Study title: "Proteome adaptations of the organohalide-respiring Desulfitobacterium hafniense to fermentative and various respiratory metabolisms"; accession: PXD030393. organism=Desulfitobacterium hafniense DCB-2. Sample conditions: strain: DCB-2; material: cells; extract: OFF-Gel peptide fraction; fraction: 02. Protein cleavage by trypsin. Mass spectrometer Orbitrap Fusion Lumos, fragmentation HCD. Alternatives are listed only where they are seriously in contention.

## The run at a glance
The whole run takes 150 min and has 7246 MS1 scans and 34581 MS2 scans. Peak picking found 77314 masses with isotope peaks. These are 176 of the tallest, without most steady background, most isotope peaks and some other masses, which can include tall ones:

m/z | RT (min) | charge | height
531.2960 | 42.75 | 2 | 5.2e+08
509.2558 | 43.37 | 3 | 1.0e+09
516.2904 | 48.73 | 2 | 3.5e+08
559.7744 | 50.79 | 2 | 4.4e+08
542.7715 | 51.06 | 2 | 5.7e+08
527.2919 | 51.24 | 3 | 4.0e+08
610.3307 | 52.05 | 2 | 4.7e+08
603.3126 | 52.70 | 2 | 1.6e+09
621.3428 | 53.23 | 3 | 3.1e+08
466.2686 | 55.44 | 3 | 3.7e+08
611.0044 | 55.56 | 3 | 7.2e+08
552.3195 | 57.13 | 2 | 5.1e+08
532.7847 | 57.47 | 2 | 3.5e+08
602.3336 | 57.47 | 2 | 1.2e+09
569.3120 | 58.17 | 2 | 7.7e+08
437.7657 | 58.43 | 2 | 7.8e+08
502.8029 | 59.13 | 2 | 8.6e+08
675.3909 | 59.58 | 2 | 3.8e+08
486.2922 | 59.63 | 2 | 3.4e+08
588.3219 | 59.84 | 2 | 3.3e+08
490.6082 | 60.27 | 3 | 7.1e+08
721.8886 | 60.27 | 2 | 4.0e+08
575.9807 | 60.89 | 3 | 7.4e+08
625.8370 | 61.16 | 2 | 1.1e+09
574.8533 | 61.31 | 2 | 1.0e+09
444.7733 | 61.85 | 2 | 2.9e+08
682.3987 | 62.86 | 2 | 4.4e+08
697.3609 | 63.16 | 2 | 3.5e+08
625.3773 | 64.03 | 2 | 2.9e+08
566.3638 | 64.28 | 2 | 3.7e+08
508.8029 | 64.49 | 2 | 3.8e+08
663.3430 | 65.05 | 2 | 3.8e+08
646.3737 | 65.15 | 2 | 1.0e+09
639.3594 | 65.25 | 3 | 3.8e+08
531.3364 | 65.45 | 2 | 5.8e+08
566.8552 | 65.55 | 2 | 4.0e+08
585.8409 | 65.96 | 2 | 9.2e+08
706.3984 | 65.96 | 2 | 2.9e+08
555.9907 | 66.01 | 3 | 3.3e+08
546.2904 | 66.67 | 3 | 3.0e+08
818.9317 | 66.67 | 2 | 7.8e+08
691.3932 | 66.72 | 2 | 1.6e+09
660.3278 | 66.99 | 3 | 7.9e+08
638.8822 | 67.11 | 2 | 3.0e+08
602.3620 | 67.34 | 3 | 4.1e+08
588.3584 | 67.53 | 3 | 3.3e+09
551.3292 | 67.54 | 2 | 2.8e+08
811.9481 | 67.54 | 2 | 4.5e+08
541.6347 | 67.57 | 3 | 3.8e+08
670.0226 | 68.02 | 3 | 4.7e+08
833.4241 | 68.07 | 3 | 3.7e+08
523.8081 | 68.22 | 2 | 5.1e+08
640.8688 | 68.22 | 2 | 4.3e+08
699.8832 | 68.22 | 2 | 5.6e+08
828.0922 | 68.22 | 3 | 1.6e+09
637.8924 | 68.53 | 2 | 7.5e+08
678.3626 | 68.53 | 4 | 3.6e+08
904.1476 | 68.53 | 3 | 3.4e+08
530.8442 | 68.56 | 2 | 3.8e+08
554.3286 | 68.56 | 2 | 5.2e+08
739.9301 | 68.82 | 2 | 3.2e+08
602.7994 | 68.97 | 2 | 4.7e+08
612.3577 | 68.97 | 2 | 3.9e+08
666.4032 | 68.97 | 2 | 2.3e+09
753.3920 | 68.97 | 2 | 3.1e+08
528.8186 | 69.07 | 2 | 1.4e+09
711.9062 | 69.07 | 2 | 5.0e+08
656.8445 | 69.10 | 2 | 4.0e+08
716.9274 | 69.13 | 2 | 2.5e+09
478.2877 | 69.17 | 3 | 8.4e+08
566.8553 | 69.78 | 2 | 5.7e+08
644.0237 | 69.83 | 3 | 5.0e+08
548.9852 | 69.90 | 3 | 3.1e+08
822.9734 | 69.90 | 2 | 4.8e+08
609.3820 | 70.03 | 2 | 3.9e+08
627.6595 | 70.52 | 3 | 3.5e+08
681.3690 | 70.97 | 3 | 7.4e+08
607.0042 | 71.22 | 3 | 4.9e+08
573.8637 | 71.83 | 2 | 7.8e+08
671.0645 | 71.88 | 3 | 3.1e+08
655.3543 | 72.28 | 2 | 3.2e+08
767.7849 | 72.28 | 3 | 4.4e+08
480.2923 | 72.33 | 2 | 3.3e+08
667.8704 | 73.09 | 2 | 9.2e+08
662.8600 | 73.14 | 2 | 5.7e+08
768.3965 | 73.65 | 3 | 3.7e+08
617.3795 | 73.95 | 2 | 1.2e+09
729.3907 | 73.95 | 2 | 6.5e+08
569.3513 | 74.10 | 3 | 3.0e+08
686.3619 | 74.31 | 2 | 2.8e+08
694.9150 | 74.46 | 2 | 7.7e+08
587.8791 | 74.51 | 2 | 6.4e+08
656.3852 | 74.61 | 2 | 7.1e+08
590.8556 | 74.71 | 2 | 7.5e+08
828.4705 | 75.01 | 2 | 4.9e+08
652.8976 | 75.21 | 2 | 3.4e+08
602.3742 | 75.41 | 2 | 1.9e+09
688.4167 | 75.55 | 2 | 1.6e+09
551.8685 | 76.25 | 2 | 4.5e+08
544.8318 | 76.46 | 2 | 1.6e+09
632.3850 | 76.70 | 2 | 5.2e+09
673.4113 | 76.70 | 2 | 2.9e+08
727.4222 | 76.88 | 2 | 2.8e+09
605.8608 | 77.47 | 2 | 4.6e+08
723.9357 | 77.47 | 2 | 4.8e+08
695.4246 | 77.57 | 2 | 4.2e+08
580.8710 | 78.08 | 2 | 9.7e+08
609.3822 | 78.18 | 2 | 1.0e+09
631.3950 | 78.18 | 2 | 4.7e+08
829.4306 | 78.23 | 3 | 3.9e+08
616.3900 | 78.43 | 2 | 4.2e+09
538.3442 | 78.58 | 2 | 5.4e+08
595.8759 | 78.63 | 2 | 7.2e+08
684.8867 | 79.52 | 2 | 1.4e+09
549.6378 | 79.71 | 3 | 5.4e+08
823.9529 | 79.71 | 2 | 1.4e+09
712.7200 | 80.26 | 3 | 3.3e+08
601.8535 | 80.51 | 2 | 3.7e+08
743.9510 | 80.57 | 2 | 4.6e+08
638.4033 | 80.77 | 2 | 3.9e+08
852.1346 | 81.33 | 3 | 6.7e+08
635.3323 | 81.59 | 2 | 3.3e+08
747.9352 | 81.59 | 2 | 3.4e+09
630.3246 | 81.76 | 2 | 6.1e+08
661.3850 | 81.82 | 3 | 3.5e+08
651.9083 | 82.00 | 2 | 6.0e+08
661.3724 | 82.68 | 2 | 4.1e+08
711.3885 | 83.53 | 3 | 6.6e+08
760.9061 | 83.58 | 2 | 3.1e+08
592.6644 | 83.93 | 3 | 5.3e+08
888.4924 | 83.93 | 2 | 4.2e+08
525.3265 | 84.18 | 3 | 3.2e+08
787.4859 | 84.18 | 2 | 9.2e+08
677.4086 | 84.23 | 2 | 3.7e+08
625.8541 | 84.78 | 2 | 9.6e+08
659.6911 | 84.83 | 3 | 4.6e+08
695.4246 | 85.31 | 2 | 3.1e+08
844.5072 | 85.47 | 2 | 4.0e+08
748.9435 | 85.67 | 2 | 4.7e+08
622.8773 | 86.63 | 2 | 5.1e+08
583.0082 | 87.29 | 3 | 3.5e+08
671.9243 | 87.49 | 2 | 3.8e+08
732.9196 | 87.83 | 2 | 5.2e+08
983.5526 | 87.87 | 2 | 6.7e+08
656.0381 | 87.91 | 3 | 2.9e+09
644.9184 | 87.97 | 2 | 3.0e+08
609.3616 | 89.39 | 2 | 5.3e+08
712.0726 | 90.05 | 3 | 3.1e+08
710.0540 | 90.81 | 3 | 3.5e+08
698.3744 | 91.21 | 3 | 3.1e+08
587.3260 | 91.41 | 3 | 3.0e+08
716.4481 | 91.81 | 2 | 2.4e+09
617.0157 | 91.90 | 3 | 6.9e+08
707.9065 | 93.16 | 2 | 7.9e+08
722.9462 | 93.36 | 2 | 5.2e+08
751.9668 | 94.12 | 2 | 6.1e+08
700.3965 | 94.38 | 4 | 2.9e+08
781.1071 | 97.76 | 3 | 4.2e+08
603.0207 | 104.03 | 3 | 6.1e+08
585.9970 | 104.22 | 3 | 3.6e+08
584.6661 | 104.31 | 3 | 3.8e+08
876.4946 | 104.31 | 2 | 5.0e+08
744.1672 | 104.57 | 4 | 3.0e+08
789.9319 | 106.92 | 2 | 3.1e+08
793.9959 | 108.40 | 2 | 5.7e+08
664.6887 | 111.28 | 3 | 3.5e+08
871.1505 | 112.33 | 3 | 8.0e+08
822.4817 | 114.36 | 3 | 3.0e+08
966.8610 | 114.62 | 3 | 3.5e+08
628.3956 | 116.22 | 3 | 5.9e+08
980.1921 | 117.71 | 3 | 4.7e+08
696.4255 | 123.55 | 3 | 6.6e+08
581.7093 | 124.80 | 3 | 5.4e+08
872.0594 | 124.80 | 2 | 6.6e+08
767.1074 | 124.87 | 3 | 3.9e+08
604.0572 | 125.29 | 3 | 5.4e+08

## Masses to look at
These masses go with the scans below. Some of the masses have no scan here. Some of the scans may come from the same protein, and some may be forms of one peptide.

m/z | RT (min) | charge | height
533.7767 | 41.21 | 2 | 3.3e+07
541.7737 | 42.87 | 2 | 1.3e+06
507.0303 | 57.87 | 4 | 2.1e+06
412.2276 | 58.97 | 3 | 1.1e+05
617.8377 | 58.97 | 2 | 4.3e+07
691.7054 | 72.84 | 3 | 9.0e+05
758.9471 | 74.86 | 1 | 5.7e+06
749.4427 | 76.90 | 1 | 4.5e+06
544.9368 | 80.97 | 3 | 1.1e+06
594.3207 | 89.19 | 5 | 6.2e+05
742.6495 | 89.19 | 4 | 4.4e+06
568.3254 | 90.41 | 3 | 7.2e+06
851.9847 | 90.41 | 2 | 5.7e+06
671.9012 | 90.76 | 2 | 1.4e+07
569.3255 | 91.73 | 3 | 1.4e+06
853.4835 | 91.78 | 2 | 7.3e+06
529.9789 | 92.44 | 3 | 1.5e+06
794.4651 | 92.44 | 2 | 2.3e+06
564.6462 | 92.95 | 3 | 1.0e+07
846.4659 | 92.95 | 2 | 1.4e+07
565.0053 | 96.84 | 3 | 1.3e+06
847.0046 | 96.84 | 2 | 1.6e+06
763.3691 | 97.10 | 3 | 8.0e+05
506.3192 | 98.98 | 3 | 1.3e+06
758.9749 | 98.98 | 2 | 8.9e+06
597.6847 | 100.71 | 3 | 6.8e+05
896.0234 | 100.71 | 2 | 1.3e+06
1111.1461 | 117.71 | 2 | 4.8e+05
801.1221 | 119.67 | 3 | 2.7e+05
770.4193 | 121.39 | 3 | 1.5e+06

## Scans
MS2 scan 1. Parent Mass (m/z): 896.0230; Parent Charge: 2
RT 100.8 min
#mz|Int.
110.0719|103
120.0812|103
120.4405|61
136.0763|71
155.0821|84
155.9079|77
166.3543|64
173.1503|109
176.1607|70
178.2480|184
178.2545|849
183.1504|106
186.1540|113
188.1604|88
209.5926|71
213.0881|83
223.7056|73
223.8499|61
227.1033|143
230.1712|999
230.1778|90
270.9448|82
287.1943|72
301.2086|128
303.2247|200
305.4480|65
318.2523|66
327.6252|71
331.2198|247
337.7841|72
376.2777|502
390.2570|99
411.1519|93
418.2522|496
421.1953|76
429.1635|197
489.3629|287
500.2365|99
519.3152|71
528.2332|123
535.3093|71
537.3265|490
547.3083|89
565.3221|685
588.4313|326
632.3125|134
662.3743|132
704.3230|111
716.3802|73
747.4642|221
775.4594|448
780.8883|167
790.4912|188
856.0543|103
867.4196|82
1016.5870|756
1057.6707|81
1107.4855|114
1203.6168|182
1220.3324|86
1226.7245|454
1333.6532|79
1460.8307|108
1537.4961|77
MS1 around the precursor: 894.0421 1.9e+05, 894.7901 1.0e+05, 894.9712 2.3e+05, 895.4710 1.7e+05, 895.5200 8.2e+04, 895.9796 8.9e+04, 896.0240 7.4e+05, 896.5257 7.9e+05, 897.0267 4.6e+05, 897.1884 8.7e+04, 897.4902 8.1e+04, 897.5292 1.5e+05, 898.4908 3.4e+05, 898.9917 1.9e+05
Possible identities: {"(+229.16)-TSFPLPESDVLK(+229.16)": "99%"}
Ions assigned: 376.2777 y1 +K(+229.16); 489.3629 y2 +L; 588.4313 y3 +V; 790.4912 y5 +SD; 1016.5870 y7 +PE; 1226.7245 y9 +PL; 1460.8307 y11 +SF; 331.2198 b1 +(+229.16)-T; 418.2522 b2 +S; 565.3221 b3 +F; 662.3743 b4 +P; 775.4594 b5 +L; 1203.6168 b9; 547.3083 b3-H2O; 303.2247 a1; 390.2570 a2; 537.3265 a3; 747.4642 a5; 227.1033 int PE; 429.1635 int PESD; 528.2332 int PESDV; 120.0812 imm F; 230.1712 whole tag

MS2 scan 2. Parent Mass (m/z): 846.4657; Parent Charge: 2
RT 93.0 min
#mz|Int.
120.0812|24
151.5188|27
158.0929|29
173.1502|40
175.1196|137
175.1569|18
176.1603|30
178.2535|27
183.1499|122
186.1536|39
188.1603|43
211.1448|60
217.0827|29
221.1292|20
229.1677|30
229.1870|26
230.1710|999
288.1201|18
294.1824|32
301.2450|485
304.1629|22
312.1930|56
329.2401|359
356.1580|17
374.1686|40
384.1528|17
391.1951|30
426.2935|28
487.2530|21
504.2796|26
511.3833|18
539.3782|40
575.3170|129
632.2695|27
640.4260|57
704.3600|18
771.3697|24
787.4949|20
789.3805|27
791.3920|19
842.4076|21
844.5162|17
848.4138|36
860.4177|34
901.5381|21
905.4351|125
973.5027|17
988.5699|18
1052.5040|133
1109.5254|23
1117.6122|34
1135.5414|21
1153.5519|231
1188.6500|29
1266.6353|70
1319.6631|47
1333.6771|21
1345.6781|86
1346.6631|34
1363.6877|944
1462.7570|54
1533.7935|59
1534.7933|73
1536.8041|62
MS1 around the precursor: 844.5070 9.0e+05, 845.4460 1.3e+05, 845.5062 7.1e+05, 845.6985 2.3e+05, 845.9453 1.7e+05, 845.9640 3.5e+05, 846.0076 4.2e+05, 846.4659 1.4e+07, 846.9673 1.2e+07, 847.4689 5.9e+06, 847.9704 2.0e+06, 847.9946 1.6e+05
Possible identities: {"(+229.16)-VPITFGGSEALSER": "99%"}
Ions assigned: 175.1196 y1 +R; 304.1629 y2 +E; 391.1951 y3 +S; 504.2796 y4 +L; 575.3170 y5 +A; 704.3600 y6 +E; 791.3920 y7 +S; 848.4138 y8 +G; 905.4351 y9 +G; 1052.5040 y10 +F; 1153.5519 y11 +T; 1266.6353 y12 +I; 1363.6877 y13 +P; 329.2401 b1 +(+229.16)-V; 426.2935 b2 +P; 539.3782 b3 +I; 640.4260 b4 +T; 787.4949 b5 +F; 844.5162 b6 +G; 901.5381 b7 +G; 988.5699 b8 +S; 1117.6122 b9 +E; 1188.6500 b10 +A; 158.0929 y1-NH3; 374.1686 y3-NH3; 487.2530 y4-NH3; 1135.5414 y11-H2O; 1345.6781 y13-H2O; 1346.6631 y13-NH3; 301.2450 a1; 511.3833 a3; 183.1499 int PI-CO; 211.1448 int PI; 217.0827 int SE; 288.1201 int SEA; 294.1824 int PIT-H2O; 312.1930 int PIT; 120.0812 imm F; 230.1710 whole tag

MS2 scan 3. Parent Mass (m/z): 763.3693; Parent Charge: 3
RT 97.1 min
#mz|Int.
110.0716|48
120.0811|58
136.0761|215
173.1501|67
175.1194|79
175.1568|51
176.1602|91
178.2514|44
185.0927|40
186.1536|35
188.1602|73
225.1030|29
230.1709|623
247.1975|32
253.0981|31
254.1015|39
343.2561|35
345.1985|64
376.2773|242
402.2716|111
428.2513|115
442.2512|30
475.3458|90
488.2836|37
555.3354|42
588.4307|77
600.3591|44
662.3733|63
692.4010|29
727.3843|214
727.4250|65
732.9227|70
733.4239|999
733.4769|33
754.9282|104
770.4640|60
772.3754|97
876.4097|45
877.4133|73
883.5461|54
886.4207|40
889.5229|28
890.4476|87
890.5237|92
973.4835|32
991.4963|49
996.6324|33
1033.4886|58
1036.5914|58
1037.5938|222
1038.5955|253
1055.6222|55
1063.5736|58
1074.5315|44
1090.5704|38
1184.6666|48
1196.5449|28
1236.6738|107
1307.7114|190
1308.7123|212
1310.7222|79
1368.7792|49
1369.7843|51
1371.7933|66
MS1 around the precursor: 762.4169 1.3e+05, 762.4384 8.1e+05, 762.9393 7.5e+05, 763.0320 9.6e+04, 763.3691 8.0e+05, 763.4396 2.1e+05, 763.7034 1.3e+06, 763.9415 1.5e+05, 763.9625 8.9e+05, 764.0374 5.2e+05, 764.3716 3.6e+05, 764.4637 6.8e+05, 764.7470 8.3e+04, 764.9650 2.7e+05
Possible identities: {"(+229.16)-DPLGDYTTYFNPSFHER": "99%"}
Ions assigned: 175.1194 y1 +R; 772.3754 y6; 886.4207 y7 +N; 1033.4886 y8 +F; 1196.5449 y9 +Y; 345.1985 b1 +(+229.16)-D; 442.2512 b2 +P; 555.3354 b3 +L; 727.3843 b5 +GD; 890.4476 b6 +Y; 991.4963 b7 +T; 973.4835 b7-H2O; 1074.5315 b8-H2O; 110.0716 imm H; 120.0811 imm F; 136.0761 imm Y; 230.1709 whole tag

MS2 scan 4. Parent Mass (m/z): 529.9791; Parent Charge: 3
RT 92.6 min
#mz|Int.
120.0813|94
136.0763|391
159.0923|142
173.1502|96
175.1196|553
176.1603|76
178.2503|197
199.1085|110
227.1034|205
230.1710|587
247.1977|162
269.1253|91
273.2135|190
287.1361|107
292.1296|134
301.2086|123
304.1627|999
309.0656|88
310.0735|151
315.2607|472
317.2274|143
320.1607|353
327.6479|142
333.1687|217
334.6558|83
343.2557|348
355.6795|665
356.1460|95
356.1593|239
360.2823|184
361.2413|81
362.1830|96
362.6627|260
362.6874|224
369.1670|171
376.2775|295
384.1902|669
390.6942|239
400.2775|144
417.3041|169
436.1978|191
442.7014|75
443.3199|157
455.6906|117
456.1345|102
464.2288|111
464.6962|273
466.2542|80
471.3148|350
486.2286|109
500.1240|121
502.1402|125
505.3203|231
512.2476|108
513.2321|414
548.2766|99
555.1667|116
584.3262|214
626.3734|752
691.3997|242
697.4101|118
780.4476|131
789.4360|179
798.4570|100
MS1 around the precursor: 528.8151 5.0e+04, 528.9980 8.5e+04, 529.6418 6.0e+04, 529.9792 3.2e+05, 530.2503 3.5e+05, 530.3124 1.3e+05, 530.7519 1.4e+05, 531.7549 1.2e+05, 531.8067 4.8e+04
Possible identities: {"(+229.16)-APEGLTVWEK(+229.16)": "90%"}
Ions assigned: 376.2775 y1 +K(+229.16); 505.3203 y2 +E; 691.3997 y3 +W; 301.2086 b1 +(+229.16)-A; 584.3262 b4 +PEG; 697.4101 b5 +L; 798.4570 b6 +T; 780.4476 b6-H2O; 273.2135 a1; 159.0923 imm W; 230.1710 whole tag

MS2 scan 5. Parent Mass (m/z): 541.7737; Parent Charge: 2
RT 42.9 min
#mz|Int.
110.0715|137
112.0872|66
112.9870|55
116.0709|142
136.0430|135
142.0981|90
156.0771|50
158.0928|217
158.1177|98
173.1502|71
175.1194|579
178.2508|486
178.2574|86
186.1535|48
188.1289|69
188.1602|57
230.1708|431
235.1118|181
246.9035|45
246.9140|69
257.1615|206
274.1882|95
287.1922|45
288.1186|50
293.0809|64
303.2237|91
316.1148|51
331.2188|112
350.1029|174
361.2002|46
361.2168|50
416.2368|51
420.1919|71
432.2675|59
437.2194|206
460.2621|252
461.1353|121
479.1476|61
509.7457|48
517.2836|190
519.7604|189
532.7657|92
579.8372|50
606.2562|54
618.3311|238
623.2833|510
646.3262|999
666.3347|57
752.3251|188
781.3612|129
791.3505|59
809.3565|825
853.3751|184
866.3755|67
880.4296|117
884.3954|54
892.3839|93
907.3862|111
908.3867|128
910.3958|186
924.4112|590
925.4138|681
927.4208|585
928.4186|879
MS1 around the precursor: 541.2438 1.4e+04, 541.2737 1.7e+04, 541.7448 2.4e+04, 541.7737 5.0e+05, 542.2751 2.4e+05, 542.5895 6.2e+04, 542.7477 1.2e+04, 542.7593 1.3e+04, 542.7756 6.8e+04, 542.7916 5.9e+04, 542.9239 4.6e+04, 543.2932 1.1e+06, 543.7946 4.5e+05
Possible identities: {"(+229.16)-TEGEM(+31.99)VR": "90%"}
Ions assigned: 175.1194 y1 +R; 274.1882 y2 +V; 437.2194 y3 +M(+31.99); 623.2833 y5 +GE; 752.3251 y6 +E; 331.2188 b1 +(+229.16)-T; 460.2621 b2 +E; 517.2836 b3 +G; 646.3262 b4 +E; 809.3565 b5 +M(+31.99); 158.0928 y1-NH3; 257.1615 y2-NH3; 420.1919 y3-NH3; 606.2562 y5-NH3; 791.3505 b5-H2O; 303.2237 a1; 432.2675 a2; 618.3311 a4; 781.3612 a5; 532.7657 prec-H2O^2+; 316.1148 int EGE; 350.1029 int GEM(+31.99); 479.1476 int EGEM(+31.99); 112.0872 imm R-NH3; 230.1708 whole tag

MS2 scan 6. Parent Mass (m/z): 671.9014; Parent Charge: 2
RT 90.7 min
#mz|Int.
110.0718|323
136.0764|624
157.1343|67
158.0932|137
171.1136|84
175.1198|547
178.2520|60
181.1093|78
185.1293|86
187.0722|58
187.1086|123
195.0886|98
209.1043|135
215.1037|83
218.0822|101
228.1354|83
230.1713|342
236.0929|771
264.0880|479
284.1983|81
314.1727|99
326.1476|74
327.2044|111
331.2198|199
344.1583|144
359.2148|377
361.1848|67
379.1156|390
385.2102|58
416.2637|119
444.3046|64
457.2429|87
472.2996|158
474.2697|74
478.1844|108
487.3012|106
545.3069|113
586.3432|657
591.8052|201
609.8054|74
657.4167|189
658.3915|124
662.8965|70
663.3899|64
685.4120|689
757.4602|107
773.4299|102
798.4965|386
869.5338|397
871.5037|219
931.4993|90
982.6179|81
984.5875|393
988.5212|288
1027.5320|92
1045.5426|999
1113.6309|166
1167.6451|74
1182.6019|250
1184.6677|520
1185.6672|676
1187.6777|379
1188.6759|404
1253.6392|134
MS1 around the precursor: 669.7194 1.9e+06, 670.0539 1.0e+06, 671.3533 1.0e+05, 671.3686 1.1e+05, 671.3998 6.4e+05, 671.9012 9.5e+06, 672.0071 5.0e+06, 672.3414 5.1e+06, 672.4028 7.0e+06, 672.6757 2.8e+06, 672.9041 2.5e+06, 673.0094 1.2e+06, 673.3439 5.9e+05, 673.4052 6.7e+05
Possible identities: {"(+229.16)-ELNVIALGER": "99%"}
Ions assigned: 175.1198 y1 +R; 361.1848 y3 +GE; 474.2697 y4 +L; 545.3069 y5 +A; 658.3915 y6 +I; 757.4602 y7 +V; 871.5037 y8 +N; 984.5875 y9 +L; 359.2148 b1 +(+229.16)-E; 472.2996 b2 +L; 586.3432 b3 +N; 685.4120 b4 +V; 798.4965 b5 +I; 869.5338 b6 +A; 982.6179 b7 +L; 158.0932 y1-NH3; 344.1583 y3-NH3; 457.2429 y4-NH3; 331.2198 a1; 444.3046 a2; 657.4167 a4; 662.8965 prec-H2O^2+; 663.3899 prec-NH3^2+; 284.1983 int VIA; 327.2044 int LNV; 230.1713 whole tag

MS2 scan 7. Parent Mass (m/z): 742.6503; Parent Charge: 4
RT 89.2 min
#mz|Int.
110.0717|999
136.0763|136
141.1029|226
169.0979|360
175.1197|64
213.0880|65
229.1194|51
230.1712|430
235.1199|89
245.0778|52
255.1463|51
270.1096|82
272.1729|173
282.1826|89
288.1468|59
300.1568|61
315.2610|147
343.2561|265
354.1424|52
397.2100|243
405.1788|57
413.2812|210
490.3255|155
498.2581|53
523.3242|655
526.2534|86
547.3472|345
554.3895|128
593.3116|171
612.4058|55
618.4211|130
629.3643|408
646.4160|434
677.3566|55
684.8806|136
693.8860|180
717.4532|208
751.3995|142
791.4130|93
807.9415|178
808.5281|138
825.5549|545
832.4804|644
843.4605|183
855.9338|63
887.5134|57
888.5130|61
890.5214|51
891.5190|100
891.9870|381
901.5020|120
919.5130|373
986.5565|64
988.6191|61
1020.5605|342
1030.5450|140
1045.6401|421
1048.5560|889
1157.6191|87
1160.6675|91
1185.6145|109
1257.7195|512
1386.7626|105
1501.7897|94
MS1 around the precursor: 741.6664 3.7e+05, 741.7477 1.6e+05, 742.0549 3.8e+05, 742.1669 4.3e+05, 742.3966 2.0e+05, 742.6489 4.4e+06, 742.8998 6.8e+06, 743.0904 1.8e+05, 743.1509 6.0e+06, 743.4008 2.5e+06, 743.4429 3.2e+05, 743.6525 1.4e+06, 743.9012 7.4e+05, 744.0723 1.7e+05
Possible identities: {"(+229.16)-IFGVADSEHPALDEPDGYPVK(+229.16)PR": "99%"}
Ions assigned: 175.1197 y1 +R; 272.1729 y2 +P; 825.5549 y5 +PVK(+229.16); 413.2812 y5^2+; 988.6191 y6 +Y; 1045.6401 y7 +G; 523.3242 y7^2+; 1160.6675 y8 +D; 1257.7195 y9 +P; 629.3643 y9^2+; 1386.7626 y10 +E; 693.8860 y10^2+; 1501.7897 y11 +D; 751.3995 y11^2+; 807.9415 y12^2+ +L; 843.4605 y13^2+ +A; 891.9870 y14^2+ +P; 343.2561 b1 +(+229.16)-I; 490.3255 b2 +F; 547.3472 b3 +G; 646.4160 b4 +V; 717.4532 b5 +A; 832.4804 b6 +D; 919.5130 b7 +S; 1048.5560 b8 +E; 1185.6145 b9 +H; 593.3116 b9^2+; 677.3566 b11^2+ +PA; 791.4130 b13^2+ +LD; 855.9338 b14^2+ +E; 255.1463 y2-NH3; 612.4058 y3-NH3; 808.5281 y5-NH3; 684.8806 y10-H2O^2+; 901.5020 b7-H2O; 1030.5450 b8-H2O; 315.2610 a1; 618.4211 a4; 891.5190 a7; 1020.5605 a8; 1157.6191 a9; 141.1029 int PA-CO; 169.0979 int PA; 213.0880 int PD; 229.1194 int LD; 235.1199 int HP; 245.0778 int DE; 270.1096 int PDG; 282.1826 int PAL; 300.1568 int ALD; 354.1424 int SEH; 397.2100 int PALD; 526.2534 int PALDE; 554.3895 int PVK(+229.16); 110.0717 imm H; 136.0763 imm Y; 230.1712 whole tag

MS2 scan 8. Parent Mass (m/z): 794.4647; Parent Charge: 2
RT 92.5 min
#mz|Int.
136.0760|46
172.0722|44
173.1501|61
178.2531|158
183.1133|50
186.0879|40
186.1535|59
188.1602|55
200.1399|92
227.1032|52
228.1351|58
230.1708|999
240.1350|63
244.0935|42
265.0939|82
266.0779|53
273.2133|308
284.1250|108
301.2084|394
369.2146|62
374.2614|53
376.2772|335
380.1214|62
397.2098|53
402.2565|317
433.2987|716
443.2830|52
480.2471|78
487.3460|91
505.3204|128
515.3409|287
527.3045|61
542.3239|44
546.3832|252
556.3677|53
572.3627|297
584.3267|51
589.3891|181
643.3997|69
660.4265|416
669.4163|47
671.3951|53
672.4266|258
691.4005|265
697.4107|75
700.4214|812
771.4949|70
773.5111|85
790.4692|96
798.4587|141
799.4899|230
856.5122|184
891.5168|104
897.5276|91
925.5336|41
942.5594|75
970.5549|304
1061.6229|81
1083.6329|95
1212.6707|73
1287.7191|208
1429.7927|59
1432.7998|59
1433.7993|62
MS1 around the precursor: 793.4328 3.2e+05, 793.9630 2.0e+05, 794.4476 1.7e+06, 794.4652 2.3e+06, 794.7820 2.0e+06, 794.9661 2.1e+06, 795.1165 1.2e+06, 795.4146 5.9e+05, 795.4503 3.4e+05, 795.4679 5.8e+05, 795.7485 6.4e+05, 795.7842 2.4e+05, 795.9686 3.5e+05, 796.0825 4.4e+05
Same neutral mass as scan 4, in a different charge state and at about the same time. Shared peaks include scan 4's b1, b4, b5, b6, y1, y2 and y3.
Possible identities: {"(+229.16)-APEGLTVWEK(+229.16)": "99%"}
Ions assigned: 376.2772 y1 +K(+229.16); 505.3204 y2 +E; 691.4005 y3 +W; 790.4692 y4 +V; 891.5168 y5 +T; 1061.6229 y7 +GL; 1287.7191 y9 +PE; 301.2084 b1 +(+229.16)-A; 527.3045 b3 +PE; 584.3267 b4 +G; 697.4107 b5 +L; 798.4587 b6 +T; 897.5276 b7 +V; 273.2133 a1; 669.4163 a5; 284.1250 int PEG; 397.2098 int PEGL; 230.1708 whole tag

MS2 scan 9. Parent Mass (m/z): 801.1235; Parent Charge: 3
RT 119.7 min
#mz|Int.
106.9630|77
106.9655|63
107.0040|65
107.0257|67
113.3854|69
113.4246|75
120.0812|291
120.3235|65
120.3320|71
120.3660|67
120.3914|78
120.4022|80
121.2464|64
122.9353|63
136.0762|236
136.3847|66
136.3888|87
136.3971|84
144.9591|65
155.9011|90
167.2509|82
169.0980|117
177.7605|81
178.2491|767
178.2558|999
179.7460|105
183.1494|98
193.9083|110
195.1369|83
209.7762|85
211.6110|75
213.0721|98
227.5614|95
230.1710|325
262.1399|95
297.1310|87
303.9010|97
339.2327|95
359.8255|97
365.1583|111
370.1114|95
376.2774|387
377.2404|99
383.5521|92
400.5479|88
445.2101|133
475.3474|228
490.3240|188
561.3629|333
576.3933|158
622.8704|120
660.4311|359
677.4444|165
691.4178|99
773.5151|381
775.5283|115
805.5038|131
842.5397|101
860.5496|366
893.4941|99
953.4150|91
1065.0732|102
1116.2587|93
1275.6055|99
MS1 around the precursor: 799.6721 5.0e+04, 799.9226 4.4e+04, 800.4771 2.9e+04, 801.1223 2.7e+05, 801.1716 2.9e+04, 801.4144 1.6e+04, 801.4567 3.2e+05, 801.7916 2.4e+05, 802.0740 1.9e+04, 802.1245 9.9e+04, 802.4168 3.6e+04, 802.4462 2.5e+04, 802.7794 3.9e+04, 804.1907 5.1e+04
Possible identities: {"(+229.16)-FIAVLSPAFEYEQTTVK(+229.16)": "99%"}
Ions assigned: 376.2774 y1 +K(+229.16); 475.3474 y2 +V; 576.3933 y3 +T; 677.4444 y4 +T; 805.5038 y5 +Q; 377.2404 b1 +(+229.16)-F; 490.3240 b2 +I; 561.3629 b3 +A; 660.4311 b4 +V; 773.5151 b5 +L; 860.5496 b6 +S; 842.5397 b6-H2O; 445.2101 int PAFE; 120.0812 imm F; 136.0762 imm Y; 230.1710 whole tag

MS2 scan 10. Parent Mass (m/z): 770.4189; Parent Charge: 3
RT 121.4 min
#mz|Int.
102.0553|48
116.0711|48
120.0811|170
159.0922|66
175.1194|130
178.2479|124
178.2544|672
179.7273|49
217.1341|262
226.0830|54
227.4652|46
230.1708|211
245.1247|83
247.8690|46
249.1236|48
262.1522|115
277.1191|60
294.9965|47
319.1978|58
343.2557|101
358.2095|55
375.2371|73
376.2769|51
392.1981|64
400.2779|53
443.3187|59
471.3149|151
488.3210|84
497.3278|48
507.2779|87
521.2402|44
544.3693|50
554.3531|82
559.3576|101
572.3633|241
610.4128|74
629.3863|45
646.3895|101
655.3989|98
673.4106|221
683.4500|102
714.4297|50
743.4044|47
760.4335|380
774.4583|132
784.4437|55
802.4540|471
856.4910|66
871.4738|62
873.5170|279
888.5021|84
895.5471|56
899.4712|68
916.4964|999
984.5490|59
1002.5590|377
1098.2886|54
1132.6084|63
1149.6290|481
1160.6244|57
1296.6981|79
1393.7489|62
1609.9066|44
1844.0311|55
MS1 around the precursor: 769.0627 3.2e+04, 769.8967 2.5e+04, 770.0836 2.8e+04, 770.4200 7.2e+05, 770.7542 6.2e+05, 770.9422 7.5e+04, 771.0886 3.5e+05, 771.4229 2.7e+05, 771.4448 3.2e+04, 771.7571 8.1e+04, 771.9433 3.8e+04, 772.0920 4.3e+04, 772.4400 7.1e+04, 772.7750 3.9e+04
Possible identities: {"(+229.16)-IGATTENPFFELNSALLSR": "99%"}
Ions assigned: 175.1194 y1 +R; 262.1522 y2 +S; 375.2371 y3 +L; 488.3210 y4 +L; 559.3576 y5 +A; 646.3895 y6 +S; 760.4335 y7 +N; 873.5170 y8 +L; 1002.5590 y9 +E; 1149.6290 y10 +F; 1296.6981 y11 +F; 1393.7489 y12 +P; 343.2557 b1 +(+229.16)-I; 400.2779 b2 +G; 471.3149 b3 +A; 572.3633 b4 +T; 673.4106 b5 +T; 802.4540 b6 +E; 916.4964 b7 +N; 1160.6244 b9 +PF; 245.1247 y2-NH3; 358.2095 y3-NH3; 743.4044 y7-NH3; 856.4910 y8-NH3; 984.5490 y9-H2O; 1132.6084 y10-NH3; 554.3531 b4-H2O; 655.3989 b5-H2O; 784.4437 b6-H2O; 899.4712 b7-NH3; 443.3187 a3; 544.3693 a4; 774.4583 a6; 888.5021 a7; 249.1236 int FE-CO; 277.1191 int FE; 392.1981 int PFF; 521.2402 int PFFE; 102.0553 imm E; 120.0811 imm F; 230.1708 whole tag

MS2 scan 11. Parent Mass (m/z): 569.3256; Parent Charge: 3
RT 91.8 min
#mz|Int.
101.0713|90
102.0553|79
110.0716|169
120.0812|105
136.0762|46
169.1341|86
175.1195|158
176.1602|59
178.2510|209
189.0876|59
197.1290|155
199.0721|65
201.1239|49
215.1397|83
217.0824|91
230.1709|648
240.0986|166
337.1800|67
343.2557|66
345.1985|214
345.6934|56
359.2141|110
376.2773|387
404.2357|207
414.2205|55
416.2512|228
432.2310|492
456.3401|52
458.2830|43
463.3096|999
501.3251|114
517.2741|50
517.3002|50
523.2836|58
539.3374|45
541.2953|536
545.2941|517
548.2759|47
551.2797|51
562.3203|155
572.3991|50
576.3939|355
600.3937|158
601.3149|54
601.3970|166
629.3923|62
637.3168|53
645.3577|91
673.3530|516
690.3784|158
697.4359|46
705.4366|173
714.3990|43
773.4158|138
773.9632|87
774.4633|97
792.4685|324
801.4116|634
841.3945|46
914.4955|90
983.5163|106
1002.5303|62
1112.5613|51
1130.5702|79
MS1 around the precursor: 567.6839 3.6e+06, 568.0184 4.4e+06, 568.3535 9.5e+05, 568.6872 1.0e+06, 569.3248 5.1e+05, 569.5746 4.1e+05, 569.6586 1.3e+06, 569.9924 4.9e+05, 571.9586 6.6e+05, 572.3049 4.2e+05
Possible identities: {"(+229.16)-WEQQLSEISK(+229.16)": "99%"}
Ions assigned: 376.2773 y1 +K(+229.16); 463.3096 y2 +S; 576.3939 y3 +I; 705.4366 y4 +E; 792.4685 y5 +S; 416.2512 b1 +(+229.16)-W; 545.2941 b2 +E; 673.3530 b3 +Q; 801.4116 b4 +Q; 914.4955 b5 +L; 1130.5702 b7 +SE; 774.4633 y5-H2O; 983.5163 b6-H2O; 1112.5613 b7-H2O; 645.3577 a3; 773.4158 a4; 189.0876 int SE-CO; 199.0721 int SE-H2O; 201.1239 int LS; 217.0824 int SE; 101.0713 imm Q; 102.0553 imm E; 230.1709 whole tag

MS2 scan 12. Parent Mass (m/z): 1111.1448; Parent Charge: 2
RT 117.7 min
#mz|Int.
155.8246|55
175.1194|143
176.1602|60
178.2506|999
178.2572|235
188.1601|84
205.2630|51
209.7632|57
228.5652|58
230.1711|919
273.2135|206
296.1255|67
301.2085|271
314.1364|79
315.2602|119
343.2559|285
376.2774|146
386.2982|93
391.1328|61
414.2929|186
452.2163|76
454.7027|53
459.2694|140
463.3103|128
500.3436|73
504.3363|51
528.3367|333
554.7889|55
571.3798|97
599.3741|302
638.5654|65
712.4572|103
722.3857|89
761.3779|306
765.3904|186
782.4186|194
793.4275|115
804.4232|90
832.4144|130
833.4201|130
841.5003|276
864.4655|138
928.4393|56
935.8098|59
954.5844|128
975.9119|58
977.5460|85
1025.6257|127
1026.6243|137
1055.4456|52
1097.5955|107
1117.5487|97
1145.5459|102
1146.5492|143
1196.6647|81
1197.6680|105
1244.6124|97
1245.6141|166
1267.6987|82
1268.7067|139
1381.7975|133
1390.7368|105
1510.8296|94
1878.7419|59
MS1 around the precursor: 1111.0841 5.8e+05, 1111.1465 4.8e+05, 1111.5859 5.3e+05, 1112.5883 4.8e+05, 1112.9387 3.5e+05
Possible identities: {"(+229.16)-ALNALELAVLTTPPEQGVR": "99%"}
Ions assigned: 175.1194 y1 +R; 459.2694 y4 +QGV; 782.4186 y7 +PPE; 1097.5955 y10 +LTT; 1196.6647 y11 +V; 1267.6987 y12 +A; 301.2085 b1 +(+229.16)-A; 414.2929 b2 +L; 528.3367 b3 +N; 599.3741 b4 +A; 712.4572 b5 +L; 841.5003 b6 +E; 954.5844 b7 +L; 1025.6257 b8 +A; 765.3904 y7-NH3; 273.2135 a1; 386.2982 a2; 500.3436 a3; 571.3798 a4; 452.2163 int PPEQ; 230.1711 whole tag; 1026.6243 b8 M+1; 1197.6680 y11 M+1

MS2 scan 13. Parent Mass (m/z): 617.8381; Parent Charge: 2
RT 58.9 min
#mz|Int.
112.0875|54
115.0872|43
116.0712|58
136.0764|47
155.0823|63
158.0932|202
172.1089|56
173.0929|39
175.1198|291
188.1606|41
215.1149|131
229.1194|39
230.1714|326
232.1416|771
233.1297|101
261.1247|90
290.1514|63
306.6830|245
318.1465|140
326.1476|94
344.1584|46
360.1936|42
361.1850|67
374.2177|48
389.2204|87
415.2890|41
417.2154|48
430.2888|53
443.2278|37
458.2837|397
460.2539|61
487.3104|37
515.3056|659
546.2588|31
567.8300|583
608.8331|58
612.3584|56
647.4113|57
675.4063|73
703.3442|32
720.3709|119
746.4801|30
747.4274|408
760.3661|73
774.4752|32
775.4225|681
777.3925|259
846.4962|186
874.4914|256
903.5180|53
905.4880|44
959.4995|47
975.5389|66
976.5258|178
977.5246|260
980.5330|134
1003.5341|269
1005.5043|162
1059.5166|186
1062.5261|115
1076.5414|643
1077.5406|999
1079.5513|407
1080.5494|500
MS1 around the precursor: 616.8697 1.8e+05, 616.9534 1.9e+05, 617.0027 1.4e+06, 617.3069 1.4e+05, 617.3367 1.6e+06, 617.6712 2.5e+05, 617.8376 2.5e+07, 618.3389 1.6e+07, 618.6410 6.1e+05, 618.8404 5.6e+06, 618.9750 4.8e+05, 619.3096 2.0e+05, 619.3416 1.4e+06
Possible identities: {"(+229.16)-K(+100.02)GPYVEGR": "90%"}
Ions assigned: 175.1198 y1 +R; 232.1416 y2 +G; 361.1850 y3 +E; 460.2539 y4 +V; 720.3709 y6 +PY; 777.3925 y7 +G; 458.2837 b1 +(+229.16)-K(+100.02); 515.3056 b2 +G; 612.3584 b3 +P; 775.4225 b4 +Y; 874.4914 b5 +V; 1003.5341 b6 +E; 158.0932 y1-NH3; 215.1149 y2-NH3; 344.1584 y3-NH3; 443.2278 y4-NH3; 703.3442 y6-NH3; 760.3661 y7-NH3; 430.2888 a1; 487.3104 a2; 747.4274 a4; 846.4962 a5; 975.5389 a6; 608.8331 prec-H2O^2+; 318.1465 int GPY; 360.1936 int PYV; 417.2154 int GPYV; 546.2588 int PYVEG; 112.0875 imm R-NH3; 136.0764 imm Y; 230.1714 whole tag

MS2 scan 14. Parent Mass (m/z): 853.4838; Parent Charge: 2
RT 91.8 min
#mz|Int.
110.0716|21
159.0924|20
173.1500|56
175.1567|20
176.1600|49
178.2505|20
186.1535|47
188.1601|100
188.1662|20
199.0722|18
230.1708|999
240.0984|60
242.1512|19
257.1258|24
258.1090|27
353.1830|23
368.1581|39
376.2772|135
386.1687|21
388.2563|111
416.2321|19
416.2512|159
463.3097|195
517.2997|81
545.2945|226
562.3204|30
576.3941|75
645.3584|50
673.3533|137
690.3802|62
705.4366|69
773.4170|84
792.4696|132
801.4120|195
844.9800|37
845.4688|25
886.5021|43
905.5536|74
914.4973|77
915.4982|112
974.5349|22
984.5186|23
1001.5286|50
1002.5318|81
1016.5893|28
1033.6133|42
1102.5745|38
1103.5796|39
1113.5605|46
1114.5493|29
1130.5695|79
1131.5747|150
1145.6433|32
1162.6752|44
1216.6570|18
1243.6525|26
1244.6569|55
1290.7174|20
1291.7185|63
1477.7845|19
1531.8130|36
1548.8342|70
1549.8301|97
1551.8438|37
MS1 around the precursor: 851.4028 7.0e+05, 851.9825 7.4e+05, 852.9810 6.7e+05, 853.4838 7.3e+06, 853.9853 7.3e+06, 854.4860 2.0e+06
The same neutral mass as scan 11, in a different charge state and at about the same time. The peaks in common include scan 11's b4, b5, b7, y1, y2, y3, y4 and y5.
Possible identities: {"(+229.16)-WEQQLSEISK(+229.16)": "99%"}
Ions assigned: 376.2772 y1 +K(+229.16); 463.3097 y2 +S; 576.3941 y3 +I; 705.4366 y4 +E; 792.4696 y5 +S; 905.5536 y6 +L; 1033.6133 y7 +Q; 1290.7174 y9 +EQ; 416.2512 b1 +(+229.16)-W; 545.2945 b2 +E; 673.3533 b3 +Q; 801.4120 b4 +Q; 914.4973 b5 +L; 1001.5286 b6 +S; 1130.5695 b7 +E; 1243.6525 b8 +I; 1016.5893 y7-NH3; 388.2563 a1; 645.3584 a3; 773.4170 a4; 886.5021 a5; 1102.5745 a7; 240.0984 int EQ-H2O; 242.1512 int QL; 257.1258 int QQ; 258.1090 int EQ; 368.1581 int EQQ-H2O; 386.1687 int EQQ; 159.0924 imm W; 230.1708 whole tag; 1103.5796 a7 M+1

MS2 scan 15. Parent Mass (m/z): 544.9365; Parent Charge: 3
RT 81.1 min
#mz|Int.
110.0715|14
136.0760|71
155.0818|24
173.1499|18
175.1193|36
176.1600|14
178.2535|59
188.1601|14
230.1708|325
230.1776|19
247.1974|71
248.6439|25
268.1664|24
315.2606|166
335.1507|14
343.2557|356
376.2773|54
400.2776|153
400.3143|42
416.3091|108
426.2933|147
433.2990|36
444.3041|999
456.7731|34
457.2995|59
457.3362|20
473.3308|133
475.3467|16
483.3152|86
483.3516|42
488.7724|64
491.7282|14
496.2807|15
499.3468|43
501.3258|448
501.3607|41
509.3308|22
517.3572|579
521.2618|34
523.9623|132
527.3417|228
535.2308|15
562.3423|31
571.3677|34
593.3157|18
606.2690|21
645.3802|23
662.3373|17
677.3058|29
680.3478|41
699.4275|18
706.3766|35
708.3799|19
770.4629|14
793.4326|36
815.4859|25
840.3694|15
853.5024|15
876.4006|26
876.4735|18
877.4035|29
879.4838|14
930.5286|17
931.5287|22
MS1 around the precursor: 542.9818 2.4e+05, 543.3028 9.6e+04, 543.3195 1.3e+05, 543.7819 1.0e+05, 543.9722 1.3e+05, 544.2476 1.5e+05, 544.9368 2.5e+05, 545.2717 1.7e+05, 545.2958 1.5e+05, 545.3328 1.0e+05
Possible identities: {"(+229.16)-AYESLYAAAEC(+57.02)R": "90%"}
Ions assigned: 175.1193 y1 +R; 335.1507 y2 +C(+57.02); 535.2308 y4 +AE; 606.2690 y5 +A; 677.3058 y6 +A; 840.3694 y7 +Y; 593.3157 b3 +(+229.16)-AYE; 680.3478 b4 +S; 793.4326 b5 +L; 662.3373 b4-H2O; 136.0760 imm Y; 230.1708 whole tag

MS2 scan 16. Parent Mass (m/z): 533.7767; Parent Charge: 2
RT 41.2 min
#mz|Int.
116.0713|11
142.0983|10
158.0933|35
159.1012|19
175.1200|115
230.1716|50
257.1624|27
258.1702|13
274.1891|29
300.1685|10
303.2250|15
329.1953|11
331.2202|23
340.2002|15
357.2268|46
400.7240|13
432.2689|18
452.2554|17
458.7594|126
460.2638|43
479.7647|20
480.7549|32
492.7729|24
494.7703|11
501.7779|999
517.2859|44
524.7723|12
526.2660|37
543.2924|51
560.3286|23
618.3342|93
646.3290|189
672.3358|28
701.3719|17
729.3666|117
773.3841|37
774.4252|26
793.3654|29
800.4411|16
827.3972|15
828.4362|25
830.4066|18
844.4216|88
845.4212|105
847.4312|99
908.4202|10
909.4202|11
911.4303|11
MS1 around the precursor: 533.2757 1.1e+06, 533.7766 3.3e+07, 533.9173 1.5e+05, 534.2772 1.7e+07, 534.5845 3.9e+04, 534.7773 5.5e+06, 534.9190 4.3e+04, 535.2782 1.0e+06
Compared with scan 5, the neutral mass is about 15.99 Da lighter. Shared peaks include that scan's b1, b2, b3, b4, y1 and y2. Moved by the same mass: scan 5's b5 to 793.3654.
Possible identities: {"(+229.16)-TEGEM(+15.99)VR": "99%"}
Ions assigned: 175.1200 y1 +R; 274.1891 y2 +V; 331.2202 b1 +(+229.16)-T; 460.2638 b2 +E; 517.2859 b3 +G; 646.3290 b4 +E; 793.3654 b5 +M(+15.99); 158.0933 y1-NH3; 257.1624 y2-NH3; 357.2268 y3-CH4SO; 543.2924 y5-CH4SO; 672.3358 y6-CH4SO; 729.3666 b5-CH4SO; 828.4362 b6-CH4SO; 303.2250 a1; 432.2689 a2; 618.3342 a4; 501.7779 prec-CH4SO^2+; 524.7723 prec-H2O^2+; 230.1716 whole tag

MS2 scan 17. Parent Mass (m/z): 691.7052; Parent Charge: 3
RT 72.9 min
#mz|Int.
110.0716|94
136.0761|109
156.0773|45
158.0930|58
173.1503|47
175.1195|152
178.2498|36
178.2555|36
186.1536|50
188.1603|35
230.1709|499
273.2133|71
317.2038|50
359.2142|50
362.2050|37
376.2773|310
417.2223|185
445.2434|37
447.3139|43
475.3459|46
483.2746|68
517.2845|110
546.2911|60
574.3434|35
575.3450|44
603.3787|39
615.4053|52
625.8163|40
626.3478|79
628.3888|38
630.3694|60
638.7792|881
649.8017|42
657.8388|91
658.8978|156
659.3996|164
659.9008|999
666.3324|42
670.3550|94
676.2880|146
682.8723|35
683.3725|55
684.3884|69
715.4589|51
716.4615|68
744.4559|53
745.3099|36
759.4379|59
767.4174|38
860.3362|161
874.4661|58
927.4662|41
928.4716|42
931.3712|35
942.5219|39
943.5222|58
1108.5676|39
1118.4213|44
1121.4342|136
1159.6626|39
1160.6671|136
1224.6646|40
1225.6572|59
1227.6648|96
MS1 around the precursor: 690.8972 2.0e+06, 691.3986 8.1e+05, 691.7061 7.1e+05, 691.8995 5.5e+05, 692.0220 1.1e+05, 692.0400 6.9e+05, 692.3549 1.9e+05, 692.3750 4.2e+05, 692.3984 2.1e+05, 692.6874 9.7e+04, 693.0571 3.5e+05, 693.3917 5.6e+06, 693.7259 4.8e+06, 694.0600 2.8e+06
Possible identities: {"(+229.16)-REQPPQAYDLTELQR": "70%"}
Ions assigned: 175.1195 y1 +R; 759.4379 y6; 874.4661 y7 +D; 1108.5676 y9 +AY; 483.2746 b6^2+; 657.8388 b9^2+ +AYD; 158.0930 y1-NH3; 626.3478 b3-NH3; 362.2050 b4-NH3^2+; 136.0761 imm Y; 230.1709 whole tag

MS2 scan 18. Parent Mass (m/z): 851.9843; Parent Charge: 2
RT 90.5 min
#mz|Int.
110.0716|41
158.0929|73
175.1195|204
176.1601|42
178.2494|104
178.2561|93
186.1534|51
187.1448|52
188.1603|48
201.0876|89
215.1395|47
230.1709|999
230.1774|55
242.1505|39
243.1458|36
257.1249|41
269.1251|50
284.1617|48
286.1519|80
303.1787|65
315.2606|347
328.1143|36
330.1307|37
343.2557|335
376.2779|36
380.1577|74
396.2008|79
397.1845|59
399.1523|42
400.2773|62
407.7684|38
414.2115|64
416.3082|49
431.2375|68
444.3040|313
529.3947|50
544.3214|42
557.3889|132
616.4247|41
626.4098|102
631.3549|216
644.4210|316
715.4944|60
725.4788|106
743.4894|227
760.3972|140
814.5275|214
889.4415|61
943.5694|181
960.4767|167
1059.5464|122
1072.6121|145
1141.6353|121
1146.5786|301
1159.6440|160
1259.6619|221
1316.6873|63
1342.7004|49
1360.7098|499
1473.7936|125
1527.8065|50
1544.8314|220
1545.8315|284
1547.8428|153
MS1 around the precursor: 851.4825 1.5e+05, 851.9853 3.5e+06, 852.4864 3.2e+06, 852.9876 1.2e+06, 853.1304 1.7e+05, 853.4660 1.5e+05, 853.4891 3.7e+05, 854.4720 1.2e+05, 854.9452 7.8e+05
Possible identities: {"(+229.16)-ITLSVAEESIQQR": "99%"}
Ions assigned: 175.1195 y1 +R; 303.1787 y2 +Q; 431.2375 y3 +Q; 544.3214 y4 +I; 631.3549 y5 +S; 760.3972 y6 +E; 889.4415 y7 +E; 960.4767 y8 +A; 1059.5464 y9 +V; 1146.5786 y10 +S; 1259.6619 y11 +L; 1360.7098 y12 +T; 343.2557 b1 +(+229.16)-I; 444.3040 b2 +T; 557.3889 b3 +L; 644.4210 b4 +S; 743.4894 b5 +V; 814.5275 b6 +A; 943.5694 b7 +E; 1072.6121 b8 +E; 1159.6440 b9 +S; 158.0929 y1-NH3; 286.1519 y2-NH3; 414.2115 y3-NH3; 1342.7004 y12-H2O; 626.4098 b4-H2O; 725.4788 b5-H2O; 1141.6353 b9-H2O; 315.2606 a1; 416.3082 a2; 529.3947 a3; 616.4247 a4; 715.4944 a5; 187.1448 int TL-CO; 201.0876 int AE; 215.1395 int TL; 242.1505 int IQ; 257.1249 int QQ; 330.1307 int AEE; 230.1709 whole tag

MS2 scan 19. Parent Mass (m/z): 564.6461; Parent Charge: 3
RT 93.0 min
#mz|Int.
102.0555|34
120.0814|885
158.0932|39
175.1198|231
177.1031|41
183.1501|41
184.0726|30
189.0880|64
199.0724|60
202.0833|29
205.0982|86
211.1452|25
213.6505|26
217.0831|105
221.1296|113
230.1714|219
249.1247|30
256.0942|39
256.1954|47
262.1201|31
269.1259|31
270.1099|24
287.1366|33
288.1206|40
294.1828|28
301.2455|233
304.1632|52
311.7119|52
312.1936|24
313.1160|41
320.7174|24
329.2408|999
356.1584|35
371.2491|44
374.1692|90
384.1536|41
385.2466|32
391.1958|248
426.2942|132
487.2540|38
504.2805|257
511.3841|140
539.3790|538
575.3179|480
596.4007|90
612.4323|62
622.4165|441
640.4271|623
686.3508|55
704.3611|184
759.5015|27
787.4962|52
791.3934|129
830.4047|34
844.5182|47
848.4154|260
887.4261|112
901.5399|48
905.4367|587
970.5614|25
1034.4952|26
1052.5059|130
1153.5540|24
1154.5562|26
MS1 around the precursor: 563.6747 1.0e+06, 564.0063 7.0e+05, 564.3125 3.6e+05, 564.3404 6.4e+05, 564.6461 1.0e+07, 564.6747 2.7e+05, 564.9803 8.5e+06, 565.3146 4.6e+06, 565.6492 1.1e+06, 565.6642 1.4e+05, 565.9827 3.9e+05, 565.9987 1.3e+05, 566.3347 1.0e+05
Same neutral mass as scan 2, at another charge and at about the same time. The peaks in common include that scan's y4, y5, y6, y7, y8, y9, y10 and y11.
Possible identities: {"(+229.16)-VPITFGGSEALSER": "99%"}
Ions assigned: 175.1198 y1 +R; 304.1632 y2 +E; 391.1958 y3 +S; 504.2805 y4 +L; 575.3179 y5 +A; 704.3611 y6 +E; 791.3934 y7 +S; 848.4154 y8 +G; 905.4367 y9 +G; 1052.5059 y10 +F; 1153.5540 y11 +T; 329.2408 b1 +(+229.16)-V; 426.2942 b2 +P; 539.3790 b3 +I; 640.4271 b4 +T; 787.4962 b5 +F; 844.5182 b6 +G; 901.5399 b7 +G; 158.0932 y1-NH3; 287.1366 y2-NH3; 374.1692 y3-NH3; 487.2540 y4-NH3; 686.3508 y6-H2O; 830.4047 y8-H2O; 887.4261 y9-H2O; 1034.4952 y10-H2O; 622.4165 b4-H2O; 970.5614 b8-H2O; 301.2455 a1; 511.3841 a3; 612.4323 a4; 759.5015 a5; 177.1031 int FG-CO; 183.1501 int PI-CO; 184.0726 int GGS-H2O; 189.0880 int SE-CO; 199.0724 int SE-H2O; 202.0833 int GGS; 205.0982 int FG; 211.1452 int PI; 217.0831 int SE; 221.1296 int TF-CO; 249.1247 int TF; 262.1201 int FGG; 270.1099 int SEA-H2O; 288.1206 int SEA; 294.1828 int PIT-H2O; 312.1936 int PIT; 102.0555 imm E; 120.0814 imm F; 230.1714 whole tag; 1154.5562 y11 M+1

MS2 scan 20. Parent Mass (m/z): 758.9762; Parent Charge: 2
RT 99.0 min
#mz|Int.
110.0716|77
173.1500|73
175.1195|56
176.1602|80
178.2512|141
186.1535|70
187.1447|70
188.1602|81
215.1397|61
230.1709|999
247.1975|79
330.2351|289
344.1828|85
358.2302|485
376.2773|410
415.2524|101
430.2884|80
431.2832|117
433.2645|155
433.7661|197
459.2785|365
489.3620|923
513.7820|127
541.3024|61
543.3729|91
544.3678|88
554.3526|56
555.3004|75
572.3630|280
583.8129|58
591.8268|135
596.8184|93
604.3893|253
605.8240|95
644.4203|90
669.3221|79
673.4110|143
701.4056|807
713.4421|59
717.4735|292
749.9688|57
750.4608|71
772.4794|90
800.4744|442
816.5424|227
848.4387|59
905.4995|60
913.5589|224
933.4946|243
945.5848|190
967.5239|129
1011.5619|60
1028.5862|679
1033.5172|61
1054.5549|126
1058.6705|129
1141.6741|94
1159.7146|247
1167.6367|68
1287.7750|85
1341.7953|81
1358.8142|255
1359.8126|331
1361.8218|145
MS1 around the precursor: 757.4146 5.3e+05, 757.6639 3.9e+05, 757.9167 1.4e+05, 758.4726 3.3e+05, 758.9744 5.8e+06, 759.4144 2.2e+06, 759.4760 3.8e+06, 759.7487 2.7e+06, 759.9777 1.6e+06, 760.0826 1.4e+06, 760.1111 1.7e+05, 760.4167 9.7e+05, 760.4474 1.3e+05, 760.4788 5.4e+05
Possible identities: {"(+229.16)-QTLEVLDLK(+229.16)": "99%"}
Ions assigned: 376.2773 y1 +K(+229.16); 489.3620 y2 +L; 604.3893 y3 +D; 717.4735 y4 +L; 816.5424 y5 +V; 945.5848 y6 +E; 1058.6705 y7 +L; 1159.7146 y8 +T; 358.2302 b1 +(+229.16)-Q; 459.2785 b2 +T; 572.3630 b3 +L; 701.4056 b4 +E; 800.4744 b5 +V; 913.5589 b6 +L; 1028.5862 b7 +D; 1141.6741 b8 +L; 554.3526 b3-H2O; 1011.5619 b7-NH3; 330.2351 a1; 431.2832 a2; 544.3678 a3; 673.4110 a4; 772.4794 a5; 749.9688 prec-H2O^2+; 750.4608 prec-NH3^2+; 187.1447 int TL-CO; 215.1397 int TL; 344.1828 int TLE; 230.1709 whole tag

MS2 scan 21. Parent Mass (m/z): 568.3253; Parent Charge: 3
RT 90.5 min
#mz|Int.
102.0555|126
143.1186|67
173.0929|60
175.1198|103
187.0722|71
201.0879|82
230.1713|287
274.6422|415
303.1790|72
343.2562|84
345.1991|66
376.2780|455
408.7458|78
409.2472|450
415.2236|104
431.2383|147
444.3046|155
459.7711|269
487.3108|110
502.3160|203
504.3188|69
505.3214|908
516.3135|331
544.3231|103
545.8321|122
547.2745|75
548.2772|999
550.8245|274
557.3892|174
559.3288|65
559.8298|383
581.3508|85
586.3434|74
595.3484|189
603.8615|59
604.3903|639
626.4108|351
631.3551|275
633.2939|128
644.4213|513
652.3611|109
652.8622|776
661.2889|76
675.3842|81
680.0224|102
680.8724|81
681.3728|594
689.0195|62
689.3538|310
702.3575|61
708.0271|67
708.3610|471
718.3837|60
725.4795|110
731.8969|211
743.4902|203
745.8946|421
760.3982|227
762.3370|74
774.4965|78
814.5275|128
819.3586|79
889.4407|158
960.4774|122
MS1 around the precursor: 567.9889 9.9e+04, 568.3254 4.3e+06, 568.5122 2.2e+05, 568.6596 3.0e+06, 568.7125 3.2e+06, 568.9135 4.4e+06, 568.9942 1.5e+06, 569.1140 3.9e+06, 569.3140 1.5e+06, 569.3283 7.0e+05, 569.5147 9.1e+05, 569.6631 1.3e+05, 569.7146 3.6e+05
The same neutral mass as scan 18, in a different charge state and at about the same time. Shared peaks include that scan's y1, y2, y3, y4, y5, y6, y7 and y8.
Possible identities: {"(+229.16)-ITLSVAEESIQQR": "99%"}
Ions assigned: 175.1198 y1 +R; 303.1790 y2 +Q; 431.2383 y3 +Q; 544.3231 y4 +I; 631.3551 y5 +S; 760.3982 y6 +E; 889.4407 y7 +E; 960.4774 y8 +A; 343.2562 b1 +(+229.16)-I; 444.3046 b2 +T; 557.3892 b3 +L; 644.4213 b4 +S; 743.4902 b5 +V; 814.5275 b6 +A; 626.4108 b4-H2O; 725.4795 b5-H2O; 102.0555 imm E; 230.1713 whole tag

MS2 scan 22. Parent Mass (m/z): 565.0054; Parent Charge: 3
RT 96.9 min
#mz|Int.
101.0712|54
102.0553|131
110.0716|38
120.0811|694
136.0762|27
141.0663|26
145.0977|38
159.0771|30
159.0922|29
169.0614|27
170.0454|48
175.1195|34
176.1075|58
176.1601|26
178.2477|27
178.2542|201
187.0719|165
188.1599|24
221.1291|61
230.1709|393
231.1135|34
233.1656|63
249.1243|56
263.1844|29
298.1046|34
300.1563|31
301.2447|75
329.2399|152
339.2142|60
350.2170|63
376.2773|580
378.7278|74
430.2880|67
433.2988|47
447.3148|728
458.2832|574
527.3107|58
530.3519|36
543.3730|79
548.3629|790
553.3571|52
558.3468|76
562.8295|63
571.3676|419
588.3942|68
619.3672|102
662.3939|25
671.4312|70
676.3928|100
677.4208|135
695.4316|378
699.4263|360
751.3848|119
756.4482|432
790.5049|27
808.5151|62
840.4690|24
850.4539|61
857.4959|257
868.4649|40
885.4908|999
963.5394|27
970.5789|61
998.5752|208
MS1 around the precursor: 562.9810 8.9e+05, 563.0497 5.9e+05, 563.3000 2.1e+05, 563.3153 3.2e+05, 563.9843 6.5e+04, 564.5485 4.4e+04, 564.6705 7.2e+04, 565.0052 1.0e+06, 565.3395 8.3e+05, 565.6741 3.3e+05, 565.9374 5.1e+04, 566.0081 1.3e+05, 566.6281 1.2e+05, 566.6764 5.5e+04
Possible identities: {"(+229.16)-VEIQGELFTAK(+229.16)": "99%"}
Ions assigned: 376.2773 y1 +K(+229.16); 447.3148 y2 +A; 548.3629 y3 +T; 695.4316 y4 +F; 808.5151 y5 +L; 329.2399 b1 +(+229.16)-V; 458.2832 b2 +E; 571.3676 b3 +I; 699.4263 b4 +Q; 756.4482 b5 +G; 885.4908 b6 +E; 998.5752 b7 +L; 530.3519 y3-H2O; 677.4208 y4-H2O; 339.2142 y4-H2O^2+; 790.5049 y5-H2O; 553.3571 b3-H2O; 868.4649 b6-NH3; 301.2447 a1; 430.2880 a2; 543.3730 a3; 671.4312 a4; 857.4959 a6; 970.5789 a7; 159.0771 int GE-CO; 169.0614 int GE-H2O; 187.0719 int GE; 221.1291 int FT-CO; 231.1135 int FT-H2O; 249.1243 int FT; 300.1563 int GEL; 101.0712 imm Q; 102.0553 imm E; 120.0811 imm F; 230.1709 whole tag

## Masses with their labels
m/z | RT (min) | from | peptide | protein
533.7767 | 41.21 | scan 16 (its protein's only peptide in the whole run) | (+229.16)-TEGEM(+15.99)VR | Cytochrome d ubiquinol oxidase, subunit II (B8G249) (rests on one peptide)
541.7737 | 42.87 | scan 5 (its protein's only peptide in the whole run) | (+229.16)-TEGEM(+31.99)VR | Cytochrome d ubiquinol oxidase, subunit II (B8G249) (rests on one peptide)
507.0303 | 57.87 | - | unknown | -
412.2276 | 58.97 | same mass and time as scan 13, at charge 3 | (+229.16)-K(+100.02)GPYVEGR | rpsS
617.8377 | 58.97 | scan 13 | (+229.16)-K(+100.02)GPYVEGR | rpsS
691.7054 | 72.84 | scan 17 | (+229.16)-REQPPQAYDLTELQR (uncertain) | topB, if the peptide is right
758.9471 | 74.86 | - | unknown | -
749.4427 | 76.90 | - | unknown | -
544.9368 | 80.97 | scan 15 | (+229.16)-AYESLYAAAEC(+57.02)R | topB
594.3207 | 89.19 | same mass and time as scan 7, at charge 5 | (+229.16)-IFGVADSEHPALDEPDGYPVK(+229.16)PR | VanW family protein (B8G022)
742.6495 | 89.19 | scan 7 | (+229.16)-IFGVADSEHPALDEPDGYPVK(+229.16)PR | VanW family protein (B8G022)
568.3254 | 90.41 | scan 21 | (+229.16)-ITLSVAEESIQQR | Replication-associated recombination protein A (B8FQR3)
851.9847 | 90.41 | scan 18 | (+229.16)-ITLSVAEESIQQR | Replication-associated recombination protein A (B8FQR3)
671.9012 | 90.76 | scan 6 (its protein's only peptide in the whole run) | (+229.16)-ELNVIALGER | Transport system permease protein (B8G1L7) (rests on one peptide)
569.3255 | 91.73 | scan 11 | (+229.16)-WEQQLSEISK(+229.16) | topB
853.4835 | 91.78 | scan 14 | (+229.16)-WEQQLSEISK(+229.16) | topB
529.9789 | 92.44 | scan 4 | (+229.16)-APEGLTVWEK(+229.16) | VanW family protein (B8G022)
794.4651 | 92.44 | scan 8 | (+229.16)-APEGLTVWEK(+229.16) | VanW family protein (B8G022)
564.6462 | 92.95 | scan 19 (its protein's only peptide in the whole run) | (+229.16)-VPITFGGSEALSER | rplY (rests on one peptide)
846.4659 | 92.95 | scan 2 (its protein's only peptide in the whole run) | (+229.16)-VPITFGGSEALSER | rplY (rests on one peptide)
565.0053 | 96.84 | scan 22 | (+229.16)-VEIQGELFTAK(+229.16) | topB
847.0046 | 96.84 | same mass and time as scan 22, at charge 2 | (+229.16)-VEIQGELFTAK(+229.16) | topB
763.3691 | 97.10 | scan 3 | (+229.16)-DPLGDYTTYFNPSFHER | VanW family protein (B8G022)
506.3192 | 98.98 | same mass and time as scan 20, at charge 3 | (+229.16)-QTLEVLDLK(+229.16) | topB
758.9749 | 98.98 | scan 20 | (+229.16)-QTLEVLDLK(+229.16) | topB
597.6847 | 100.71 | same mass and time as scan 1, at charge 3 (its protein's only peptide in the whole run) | (+229.16)-TSFPLPESDVLK(+229.16) | RNA polymerase, sigma-24 subunit, ECF subfamily (B8FZU8) (rests on one peptide)
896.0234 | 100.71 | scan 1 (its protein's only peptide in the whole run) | (+229.16)-TSFPLPESDVLK(+229.16) | RNA polymerase, sigma-24 subunit, ECF subfamily (B8FZU8) (rests on one peptide)
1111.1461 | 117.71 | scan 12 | (+229.16)-ALNALELAVLTTPPEQGVR | Replication-associated recombination protein A (B8FQR3)
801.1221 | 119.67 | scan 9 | (+229.16)-FIAVLSPAFEYEQTTVK(+229.16) | topB
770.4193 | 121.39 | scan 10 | (+229.16)-IGATTENPFFELNSALLSR | Replication-associated recombination protein A (B8FQR3)

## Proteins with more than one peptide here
- Scans 3, 4, 7 and 8: 3 peptides of VanW family protein (Dhaf_3060, B8G022). These scans cover residues 37-46, 204-220 and 347-369 of its 373 residues.
- Scans 9, 11, 14, 15, 20 and 22: 5 peptides of DNA topoisomerase 3 (topB, B8FZ29). These scans cover residues 152-163, 395-422, 461-469 and 564-573 of its 729 residues. Scan 17 may belong here too.
- Scans 10, 12, 18 and 21: 3 peptides of Replication-associated recombination protein A (Dhaf_3583, B8FQR3). These scans cover residues 139-157, 212-230 and 232-244 of its 437 residues.